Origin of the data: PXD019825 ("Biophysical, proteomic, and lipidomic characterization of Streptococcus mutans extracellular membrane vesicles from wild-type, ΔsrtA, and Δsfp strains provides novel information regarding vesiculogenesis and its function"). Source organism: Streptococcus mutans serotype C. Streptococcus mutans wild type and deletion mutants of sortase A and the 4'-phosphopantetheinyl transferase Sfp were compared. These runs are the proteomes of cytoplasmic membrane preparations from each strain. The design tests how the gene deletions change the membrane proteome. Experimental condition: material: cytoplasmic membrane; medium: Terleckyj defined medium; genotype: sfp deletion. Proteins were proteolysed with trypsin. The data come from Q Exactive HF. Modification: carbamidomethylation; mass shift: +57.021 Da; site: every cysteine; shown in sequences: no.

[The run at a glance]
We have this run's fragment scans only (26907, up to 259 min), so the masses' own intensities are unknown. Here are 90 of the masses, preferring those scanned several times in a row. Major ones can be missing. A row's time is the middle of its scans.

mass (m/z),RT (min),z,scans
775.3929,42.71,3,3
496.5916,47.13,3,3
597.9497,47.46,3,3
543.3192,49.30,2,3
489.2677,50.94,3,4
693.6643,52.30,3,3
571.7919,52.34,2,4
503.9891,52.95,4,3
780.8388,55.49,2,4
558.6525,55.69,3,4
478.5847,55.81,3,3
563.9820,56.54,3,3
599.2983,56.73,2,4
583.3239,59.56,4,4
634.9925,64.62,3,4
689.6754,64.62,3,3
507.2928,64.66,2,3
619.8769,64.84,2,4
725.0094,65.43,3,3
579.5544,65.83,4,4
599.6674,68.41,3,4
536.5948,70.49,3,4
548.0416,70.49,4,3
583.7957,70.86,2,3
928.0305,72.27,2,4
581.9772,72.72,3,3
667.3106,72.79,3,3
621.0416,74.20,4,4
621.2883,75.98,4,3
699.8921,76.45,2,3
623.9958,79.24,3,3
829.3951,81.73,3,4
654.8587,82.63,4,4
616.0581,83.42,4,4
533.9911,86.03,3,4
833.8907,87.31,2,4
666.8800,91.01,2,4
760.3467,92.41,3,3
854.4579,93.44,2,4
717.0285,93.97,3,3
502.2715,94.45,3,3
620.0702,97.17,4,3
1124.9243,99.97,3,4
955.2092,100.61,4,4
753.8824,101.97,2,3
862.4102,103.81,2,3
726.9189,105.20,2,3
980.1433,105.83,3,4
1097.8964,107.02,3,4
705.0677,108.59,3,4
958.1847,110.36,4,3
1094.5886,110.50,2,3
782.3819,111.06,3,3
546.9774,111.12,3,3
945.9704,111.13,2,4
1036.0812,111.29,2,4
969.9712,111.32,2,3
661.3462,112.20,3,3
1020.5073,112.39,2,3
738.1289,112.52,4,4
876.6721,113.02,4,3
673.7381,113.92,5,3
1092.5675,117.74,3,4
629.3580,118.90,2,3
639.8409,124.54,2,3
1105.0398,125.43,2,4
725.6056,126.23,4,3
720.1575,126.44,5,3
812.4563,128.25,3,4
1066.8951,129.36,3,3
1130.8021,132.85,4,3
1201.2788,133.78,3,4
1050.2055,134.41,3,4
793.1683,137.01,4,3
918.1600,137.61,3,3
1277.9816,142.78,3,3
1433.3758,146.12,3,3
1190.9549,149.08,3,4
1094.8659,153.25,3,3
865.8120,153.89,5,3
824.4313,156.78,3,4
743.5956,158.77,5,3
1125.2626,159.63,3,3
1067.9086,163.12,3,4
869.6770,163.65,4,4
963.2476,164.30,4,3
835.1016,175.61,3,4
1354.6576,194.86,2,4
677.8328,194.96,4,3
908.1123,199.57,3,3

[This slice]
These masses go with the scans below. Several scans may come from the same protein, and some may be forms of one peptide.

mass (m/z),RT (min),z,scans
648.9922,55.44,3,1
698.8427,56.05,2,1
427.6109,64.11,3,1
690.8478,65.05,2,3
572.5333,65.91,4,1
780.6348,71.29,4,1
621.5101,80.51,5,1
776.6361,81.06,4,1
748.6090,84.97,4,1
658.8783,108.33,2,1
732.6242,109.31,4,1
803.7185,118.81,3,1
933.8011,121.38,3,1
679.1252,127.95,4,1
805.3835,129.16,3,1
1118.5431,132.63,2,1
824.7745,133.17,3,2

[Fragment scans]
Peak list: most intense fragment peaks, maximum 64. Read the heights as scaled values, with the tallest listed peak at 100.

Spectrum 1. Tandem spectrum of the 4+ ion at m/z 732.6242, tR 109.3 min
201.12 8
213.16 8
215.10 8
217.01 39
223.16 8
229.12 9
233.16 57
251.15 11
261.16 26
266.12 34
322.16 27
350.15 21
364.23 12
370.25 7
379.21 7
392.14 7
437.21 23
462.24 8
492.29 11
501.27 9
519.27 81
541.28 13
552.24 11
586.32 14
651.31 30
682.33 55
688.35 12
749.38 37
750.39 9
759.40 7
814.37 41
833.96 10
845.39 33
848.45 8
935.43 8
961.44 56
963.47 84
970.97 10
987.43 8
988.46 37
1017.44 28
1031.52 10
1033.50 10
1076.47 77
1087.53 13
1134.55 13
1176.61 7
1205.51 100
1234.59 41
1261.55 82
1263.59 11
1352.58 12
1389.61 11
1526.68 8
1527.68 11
Possible peptides:
#1 KLQTDYVDLVLIHQPFGDYYGTWR (99%)
Source protein: Aldo/keto reductase (IGS65_004615, A0AAX1K4W7)
Explained peaks:
364.23 int LIH
370.25 b3
379.21 int IHQ
462.24 y3
492.29 int LIHQ
519.27 y4
586.32 b5
682.33 y5
749.38 b6
833.96 b14^2
845.39 y6
848.45 b7
963.47 b8
1017.44 y8
1031.52 y17-H2O^2
1261.55 y10
1389.61 y11
1526.68 y12
1527.68 y12+i
Likely co-fragmented peptide: LFEDFYVDFDR, charge 2, m/z 733.33; its peaks: b2 261.16, y3 437.21, y4 552.24, y5 651.31, y6 814.37, y7 961.44, y8 1076.47, y9 1205.51, y10 1352.58

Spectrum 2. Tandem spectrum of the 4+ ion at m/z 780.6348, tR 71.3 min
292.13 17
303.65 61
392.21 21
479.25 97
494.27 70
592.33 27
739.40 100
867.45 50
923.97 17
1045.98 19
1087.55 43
Possible peptides:
#1 KDIHPEYRPVVFM[Oxidation]DTSTGYQFLSGSTK (90%)
Source protein: Large ribosomal subunit protein bL31B (rpmE2, Q8DTN5)
Explained peaks:
292.13 int YQ
392.21 y4
479.25 y5
494.27 b4
592.33 y6
739.40 y7
867.45 y8

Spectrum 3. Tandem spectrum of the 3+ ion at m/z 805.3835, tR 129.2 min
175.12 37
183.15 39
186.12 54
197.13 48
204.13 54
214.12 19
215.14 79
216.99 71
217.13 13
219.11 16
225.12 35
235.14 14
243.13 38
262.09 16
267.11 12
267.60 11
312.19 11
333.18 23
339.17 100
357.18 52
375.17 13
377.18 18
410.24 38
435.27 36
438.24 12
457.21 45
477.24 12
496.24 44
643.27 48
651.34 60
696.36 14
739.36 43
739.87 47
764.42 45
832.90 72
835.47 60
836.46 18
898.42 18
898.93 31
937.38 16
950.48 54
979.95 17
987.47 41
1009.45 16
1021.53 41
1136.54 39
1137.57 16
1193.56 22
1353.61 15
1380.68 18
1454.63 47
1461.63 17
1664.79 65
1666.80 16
Possible peptides: unassigned

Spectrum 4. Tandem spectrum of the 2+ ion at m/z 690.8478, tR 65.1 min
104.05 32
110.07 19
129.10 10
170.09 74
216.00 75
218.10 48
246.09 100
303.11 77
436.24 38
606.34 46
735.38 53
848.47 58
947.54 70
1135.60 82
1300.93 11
Possible peptides:
#1 NMGMVIEGISTTK (99%)
Source protein: Glycerol-3-phosphate dehydrogenase [NAD(P)+] (gpsA, Q93D83)
Explained peaks:
104.05 M immonium
129.10 y1-H2O
218.10 a2
246.09 b2
303.11 b3
436.24 y4
606.34 y6
735.38 y7
848.47 y8
947.54 y9
1135.60 y11

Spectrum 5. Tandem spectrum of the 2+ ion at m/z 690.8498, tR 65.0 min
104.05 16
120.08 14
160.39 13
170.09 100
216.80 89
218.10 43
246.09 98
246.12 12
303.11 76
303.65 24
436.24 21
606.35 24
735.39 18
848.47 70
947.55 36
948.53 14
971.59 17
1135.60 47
The same precursor as scan 4 and at about the same time. Shared peaks include that scan's b2, b3, y4, y6, y7, y8, y9 and y11.
Possible peptides:
#1 NMGMVIEGISTTK (99%)
Source protein: Glycerol-3-phosphate dehydrogenase [NAD(P)+] (gpsA, Q93D83)
Explained peaks:
104.05 M immonium
218.10 a2
246.09 b2
303.11 b3
436.24 y4
606.35 y6
735.39 y7
848.47 y8
947.55 y9
1135.60 y11

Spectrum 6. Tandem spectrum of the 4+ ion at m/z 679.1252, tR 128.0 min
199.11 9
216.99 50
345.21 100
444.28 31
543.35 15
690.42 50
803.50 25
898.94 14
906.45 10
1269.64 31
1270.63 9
Possible peptides:
#1 IKAYHDLEDALKDIDAVLFVVPTK (90%)
Source protein: Glycerol-3-phosphate dehydrogenase [NAD(P)+] (gpsA, Q93D83)
Explained peaks:
199.11 int PT
345.21 y3
444.28 y4
543.35 y5
690.42 y6
803.50 y7
906.45 b16^2
1269.64 b11

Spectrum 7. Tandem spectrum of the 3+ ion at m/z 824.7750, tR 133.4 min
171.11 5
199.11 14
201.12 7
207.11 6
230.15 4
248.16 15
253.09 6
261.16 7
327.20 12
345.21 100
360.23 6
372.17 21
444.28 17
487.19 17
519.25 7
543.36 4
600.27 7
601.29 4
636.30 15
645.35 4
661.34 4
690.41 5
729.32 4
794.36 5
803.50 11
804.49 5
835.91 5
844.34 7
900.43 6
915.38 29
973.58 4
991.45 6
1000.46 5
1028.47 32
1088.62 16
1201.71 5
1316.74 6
Compared with scan 6, the neutral mass is about 241.17 Da lighter. The peaks in common include scan 6's y3, y4, y5, y6 and y7. Moved by the same mass: that scan's b11 to 1028.47 (b9 here).
Possible peptides:
#1 AYHDLEDALKDIDAVLFVVPTK (99%)
Source protein: Glycerol-3-phosphate dehydrogenase [NAD(P)+] (gpsA, Q93D83)
Explained peaks:
171.11 int AV
199.11 int PT
207.11 a2
230.15 y2-H2O
248.16 y2
253.09 int HD
261.16 int LF
327.20 y3-H2O
345.21 y3
360.23 int VLF
372.17 b3
444.28 y4
487.19 b4
543.36 y5
600.27 b5
636.30 b11^2
690.41 y6
729.32 b6
803.50 y7
844.34 b7
915.38 b8
1028.47 b9
1088.62 y10
1201.71 y11
1316.74 y12

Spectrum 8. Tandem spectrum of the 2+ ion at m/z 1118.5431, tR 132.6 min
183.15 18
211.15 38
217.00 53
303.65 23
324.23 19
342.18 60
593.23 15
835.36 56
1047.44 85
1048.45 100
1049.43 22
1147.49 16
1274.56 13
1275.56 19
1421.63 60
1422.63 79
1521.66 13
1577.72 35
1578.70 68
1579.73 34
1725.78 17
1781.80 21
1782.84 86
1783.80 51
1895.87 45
Possible peptides:
#1 MPILGFGVFQVPDLEECER (90%)
Source protein: Aldo/keto reductase (IGS65_004615, A0AAX1K4W7)
Explained peaks:
324.23 int PIL
342.18 b3
593.23 y4
835.36 y6
1047.44 y8
1048.45 y8+i
1274.56 y10
1275.56 y10+i
1421.63 y11
1422.63 y11+i
1577.72 y13
1781.80 y15

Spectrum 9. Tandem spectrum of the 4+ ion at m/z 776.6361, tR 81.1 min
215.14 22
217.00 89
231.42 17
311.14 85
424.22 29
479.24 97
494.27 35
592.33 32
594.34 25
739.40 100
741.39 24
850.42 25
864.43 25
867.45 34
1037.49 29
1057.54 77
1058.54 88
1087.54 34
Against scan 2, this peptide measures about 15.99 Da lighter. The peaks in common include scan 2's b4, y5, y6, y7 and y8.
Possible peptides:
#1 KDIHPEYRPVVFMDTSTGYQFLSGSTK (90%)
Source protein: Large ribosomal subunit protein bL31B (rpmE2, Q8DTN5)
Explained peaks:
479.24 y5
494.27 b4
592.33 y6
739.40 y7
741.39 b12^2
850.42 y8-NH3
864.43 b14^2
867.45 y8
1037.49 b18^2
1087.54 y10

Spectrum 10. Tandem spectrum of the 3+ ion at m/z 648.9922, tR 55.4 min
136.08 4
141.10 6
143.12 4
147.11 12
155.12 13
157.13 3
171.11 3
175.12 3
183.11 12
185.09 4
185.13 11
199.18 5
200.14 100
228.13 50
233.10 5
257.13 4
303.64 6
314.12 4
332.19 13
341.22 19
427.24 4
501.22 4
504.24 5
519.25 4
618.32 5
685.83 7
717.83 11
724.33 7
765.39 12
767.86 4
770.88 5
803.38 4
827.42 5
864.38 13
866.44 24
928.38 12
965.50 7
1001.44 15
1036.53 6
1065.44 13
Possible peptides:
#1 NIIAVGAGALHGM[Oxidation]GYGDNAK (90%)
Source protein: Glycerol-3-phosphate dehydrogenase [NAD(P)+] (gpsA, Q93D83)
Explained peaks:
136.08 Y immonium
143.12 int AV-CO
147.11 y1
157.13 int IA-CO
171.11 int AV
185.13 int IA
200.14 a2
228.13 b2
257.13 int GAGA
332.19 y3
341.22 b3
504.24 y5
685.83 y15-CH4SO^2
717.83 y15^2
724.33 y7
864.38 y9-CH4SO
928.38 y9
1001.44 y10-CH4SO
1065.44 y10

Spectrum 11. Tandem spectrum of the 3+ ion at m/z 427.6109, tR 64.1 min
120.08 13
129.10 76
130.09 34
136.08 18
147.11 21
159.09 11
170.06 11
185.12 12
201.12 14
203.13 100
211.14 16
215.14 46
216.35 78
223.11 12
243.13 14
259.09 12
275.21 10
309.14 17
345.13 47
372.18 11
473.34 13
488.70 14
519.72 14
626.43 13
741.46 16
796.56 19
Possible peptides:
#1 IEELPLLVVKK (99%)
Source protein: Transcriptional repressor NrdR (nrdR, Q8DS88)
Explained peaks:
129.10 y1-H2O
130.09 y1-NH3
147.11 y1
215.14 a2
243.13 b2
275.21 y2
372.18 b3
473.34 y4
796.56 y7

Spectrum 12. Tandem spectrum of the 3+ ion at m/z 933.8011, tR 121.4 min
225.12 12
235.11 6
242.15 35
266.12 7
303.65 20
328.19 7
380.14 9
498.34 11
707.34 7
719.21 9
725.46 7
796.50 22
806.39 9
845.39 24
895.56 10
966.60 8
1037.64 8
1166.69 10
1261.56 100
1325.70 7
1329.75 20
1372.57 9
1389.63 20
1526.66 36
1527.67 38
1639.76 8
Relative to scan 1, the neutral mass is about 128.09 Da lighter. Recurring here: scan 1's y6, y10, y11 and y12.
Possible peptides:
#1 LQTDYVDLVLIHQPFGDYYGTWR (90%)
Source protein: Aldo/keto reductase (IGS65_004615, A0AAX1K4W7)
Explained peaks:
225.12 b2-NH3
242.15 b2
266.12 int HQ
328.19 int VDL
380.14 int TDY
845.39 y6
1261.56 y10
1389.63 y11
1526.66 y12
1527.67 y12+i
1639.76 y13

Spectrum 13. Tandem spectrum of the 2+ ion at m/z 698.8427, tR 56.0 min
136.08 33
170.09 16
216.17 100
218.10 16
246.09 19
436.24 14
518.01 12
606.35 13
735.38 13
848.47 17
Compared with scan 5, the neutral mass is about 15.99 Da heavier. The peaks in common include scan 5's b2, y4, y6, y7 and y8.
Possible peptides:
#1 NMGM[Oxidation]VIEGISTTK (85%)
#2 something unlisted (15%)
Source protein: Glycerol-3-phosphate dehydrogenase [NAD(P)+] (gpsA, Q93D83)
Explained peaks:
218.10 a2
246.09 b2
436.24 y4
606.35 y6
735.38 y7
848.47 y8

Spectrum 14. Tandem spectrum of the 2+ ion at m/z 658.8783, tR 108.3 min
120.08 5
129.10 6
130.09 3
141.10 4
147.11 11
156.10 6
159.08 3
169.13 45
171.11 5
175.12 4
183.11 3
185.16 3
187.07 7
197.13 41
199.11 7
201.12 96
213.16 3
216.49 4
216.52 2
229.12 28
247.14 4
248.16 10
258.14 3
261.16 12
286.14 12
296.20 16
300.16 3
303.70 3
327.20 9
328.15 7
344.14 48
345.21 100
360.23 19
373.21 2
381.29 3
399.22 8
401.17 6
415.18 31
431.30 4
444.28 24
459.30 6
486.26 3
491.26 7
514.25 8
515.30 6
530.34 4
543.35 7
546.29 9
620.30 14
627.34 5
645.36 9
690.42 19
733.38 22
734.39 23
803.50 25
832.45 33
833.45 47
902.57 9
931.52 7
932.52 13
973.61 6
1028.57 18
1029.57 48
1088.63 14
Compared with scan 7, this peptide measures about 1155.56 Da lighter. Shared peaks include that scan's y2, y3, y4, y5, y6, y7 and y10.
Possible peptides:
#1 DIDAVLFVVPTK (99%)
Source protein: Glycerol-3-phosphate dehydrogenase [NAD(P)+] (gpsA, Q93D83)
Explained peaks:
120.08 F immonium
129.10 y1-H2O
130.09 y1-NH3
147.11 y1
159.08 int DA-CO
169.13 int VP-CO
171.11 int AV
185.16 int VL-CO
187.07 int DA
197.13 int VP
199.11 int PT
201.12 a2
213.16 int VL
229.12 b2
247.14 int FV
248.16 y2
261.16 int LF
286.14 int DAV
296.20 int VVP
300.16 int IDA
327.20 y3-H2O
344.14 b3
345.21 y3
360.23 int VLF
399.22 int IDAV
415.18 b4
444.28 y4
459.30 int VLFV
486.26 a5
514.25 b5
543.35 y5
690.42 y6
803.50 y7
902.57 y8
973.61 y9
1088.63 y10

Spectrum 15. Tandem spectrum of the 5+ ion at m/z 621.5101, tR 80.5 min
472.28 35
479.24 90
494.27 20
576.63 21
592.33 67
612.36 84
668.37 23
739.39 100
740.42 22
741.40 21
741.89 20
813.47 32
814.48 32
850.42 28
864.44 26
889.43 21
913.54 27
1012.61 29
Same neutral mass as scan 9, at another charge. Recurring here: that scan's b4, b12^2, b14^2, y5, y6 and y7.
Possible peptides:
#1 KDIHPEYRPVVFMDTSTGYQFLSGSTK (60%)
#2 something unlisted (40%)
Source protein: Large ribosomal subunit protein bL31B (rpmE2, Q8DTN5), if the peptide is right
Explained peaks:
479.24 y5
494.27 b4
576.63 b14^3
592.33 y6
739.39 y7
741.40 b12^2
850.42 y8-NH3
864.44 b14^2

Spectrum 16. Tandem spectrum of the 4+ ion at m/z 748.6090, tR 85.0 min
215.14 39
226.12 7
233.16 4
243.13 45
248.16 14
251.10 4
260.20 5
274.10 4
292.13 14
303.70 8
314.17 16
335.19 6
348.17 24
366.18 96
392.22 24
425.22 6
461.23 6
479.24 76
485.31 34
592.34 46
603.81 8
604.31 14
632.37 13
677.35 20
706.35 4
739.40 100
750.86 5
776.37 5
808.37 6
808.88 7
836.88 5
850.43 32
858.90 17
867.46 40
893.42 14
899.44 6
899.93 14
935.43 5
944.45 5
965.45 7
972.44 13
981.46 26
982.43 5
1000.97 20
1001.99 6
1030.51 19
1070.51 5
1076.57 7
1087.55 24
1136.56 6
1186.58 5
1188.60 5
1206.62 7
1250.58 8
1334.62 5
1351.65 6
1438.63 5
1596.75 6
Against scan 2, the neutral mass is about 128.10 Da lighter. Shared peaks include scan 2's y4, y5, y6, y7 and y8. Moved by the same mass: scan 2's b4 to 366.18 (b3 here).
Possible peptides:
#1 DIHPEYRPVVFM[Oxidation]DTSTGYQFLSGSTK (99%)
Source protein: Large ribosomal subunit protein bL31B (rpmE2, Q8DTN5)
Explained peaks:
248.16 y2
292.13 int YQ
335.19 y3
348.17 b3-H2O
366.18 b3
392.22 y4
425.22 y8-H2O^2
461.23 y5-H2O
479.24 y5
592.34 y6
603.81 b10^2
677.35 b11^2
739.40 y7
750.86 b12^2
808.37 b13^2
808.88 b13^2+i
850.43 y8-NH3
858.90 b14^2
867.46 y8
972.44 b17-H2O^2
981.46 b17^2
1030.51 y9
1070.51 y10-NH3
1087.55 y10
1188.60 y11
1206.62 b10

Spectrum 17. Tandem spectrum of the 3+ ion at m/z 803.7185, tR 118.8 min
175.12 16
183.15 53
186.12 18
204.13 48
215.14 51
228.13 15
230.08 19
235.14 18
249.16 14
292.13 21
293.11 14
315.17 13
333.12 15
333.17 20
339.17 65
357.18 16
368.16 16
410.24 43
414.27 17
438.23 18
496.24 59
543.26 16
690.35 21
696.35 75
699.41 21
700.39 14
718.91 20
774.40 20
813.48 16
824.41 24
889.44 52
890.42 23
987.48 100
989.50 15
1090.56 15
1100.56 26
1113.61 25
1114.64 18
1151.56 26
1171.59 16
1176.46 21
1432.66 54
Possible peptides:
#1 ELNVYM[Oxidation]PITCAIYQSIYEGK with an M+1 precursor (99%)
Source protein: Glycerol-3-phosphate dehydrogenase [NAD(P)+] (gpsA, Q93D83)
Explained peaks:
186.12 y2-H2O
204.13 y2
215.14 a2
228.13 int LN
292.13 int YQ
293.11 int YE
315.17 y3-H2O
333.17 y3
339.17 b3-H2O
357.18 b3
438.23 b4-H2O
496.24 y4
696.35 y6
824.41 y7
987.48 y8
1100.56 y9
1171.59 y10
1432.66 y12

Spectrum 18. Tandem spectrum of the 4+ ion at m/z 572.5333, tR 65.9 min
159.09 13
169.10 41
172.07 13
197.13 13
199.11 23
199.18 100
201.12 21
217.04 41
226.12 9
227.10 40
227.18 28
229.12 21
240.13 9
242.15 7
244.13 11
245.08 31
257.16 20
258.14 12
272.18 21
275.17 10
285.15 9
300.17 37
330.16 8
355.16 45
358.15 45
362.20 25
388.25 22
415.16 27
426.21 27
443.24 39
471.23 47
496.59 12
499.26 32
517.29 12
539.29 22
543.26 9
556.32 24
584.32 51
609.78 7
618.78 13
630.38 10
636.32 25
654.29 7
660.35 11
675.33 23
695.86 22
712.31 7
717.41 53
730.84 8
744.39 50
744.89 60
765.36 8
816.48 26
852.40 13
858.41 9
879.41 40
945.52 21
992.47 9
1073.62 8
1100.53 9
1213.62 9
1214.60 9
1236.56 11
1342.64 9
Possible peptides:
#1 IWGNIPEQLDEINEHHTNK (99%)
Source protein: Glycerol-3-phosphate dehydrogenase [NAD(P)+] (gpsA, Q93D83)
Explained peaks:
159.09 W immonium
244.13 y2-NH3
272.18 a2
285.15 int GNI
300.17 b2
355.16 int PEQ
358.15 int WGN
362.20 y3
443.24 a4
471.23 b4
499.26 y4
556.32 a5
584.32 b5
609.78 y10-H2O^2
618.78 y10^2
636.32 y5
675.33 y11^2
712.31 int PEQLDE
730.84 y12-NH3^2
765.36 y6
852.40 y14^2
879.41 y7
992.47 y8
1236.56 y10
Likely co-fragmented peptide: IIPAMDKEVSLELQK, charge 3, m/z 571.99; its peaks: b2 227.18, y2 275.17, y3 388.25, y4 517.29, y5 630.38, y6 717.41, y7 816.48, y8 945.52, y9 1073.62

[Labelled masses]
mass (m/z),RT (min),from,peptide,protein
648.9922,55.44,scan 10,NIIAVGAGALHGM[Oxidation]GYGDNAK,gpsA
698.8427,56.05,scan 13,NMGM[Oxidation]VIEGISTTK,gpsA
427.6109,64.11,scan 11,IEELPLLVVKK,nrdR
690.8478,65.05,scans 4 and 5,NMGMVIEGISTTK,gpsA
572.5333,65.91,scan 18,IWGNIPEQLDEINEHHTNK,gpsA
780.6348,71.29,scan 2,KDIHPEYRPVVFM[Oxidation]DTSTGYQFLSGSTK,rpmE2
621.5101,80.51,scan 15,KDIHPEYRPVVFMDTSTGYQFLSGSTK (uncertain),"rpmE2, if the peptide is right"
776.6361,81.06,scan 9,KDIHPEYRPVVFMDTSTGYQFLSGSTK,rpmE2
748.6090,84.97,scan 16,DIHPEYRPVVFM[Oxidation]DTSTGYQFLSGSTK,rpmE2
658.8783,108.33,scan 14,DIDAVLFVVPTK,gpsA
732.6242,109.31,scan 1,KLQTDYVDLVLIHQPFGDYYGTWR,Aldo/keto reductase (A0AAX1K4W7)
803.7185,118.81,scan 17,ELNVYM[Oxidation]PITCAIYQSIYEGK with an M+1 precursor,gpsA
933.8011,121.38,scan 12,LQTDYVDLVLIHQPFGDYYGTWR,Aldo/keto reductase (A0AAX1K4W7)
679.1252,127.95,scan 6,IKAYHDLEDALKDIDAVLFVVPTK,gpsA
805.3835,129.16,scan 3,unknown,-
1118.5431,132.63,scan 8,MPILGFGVFQVPDLEECER,Aldo/keto reductase (A0AAX1K4W7)
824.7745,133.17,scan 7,AYHDLEDALKDIDAVLFVVPTK,gpsA

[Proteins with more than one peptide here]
- Scans 1, 8 and 12: 3 peptides of Aldo/keto reductase (IGS65_004615, A0AAX1K4W7). These scans cover residues 1-19 and 84-107 of its 269 residues.
- Scans 2, 9 and 16: 2 peptides of Large ribosomal subunit protein bL31B (rpmE2, Q8DTN5). These scans cover residues 3-29 of its 80 residues. Scan 15 may belong here too.
- Scans 4, 5, 6, 7, 10, 13, 14, 17 and 18: 7 peptides of Glycerol-3-phosphate dehydrogenase [NAD(P)+] (gpsA, Q93D83). These scans cover residues 31-49, 61-84, 195-214, 278-290 and 298-317 of its 339 residues.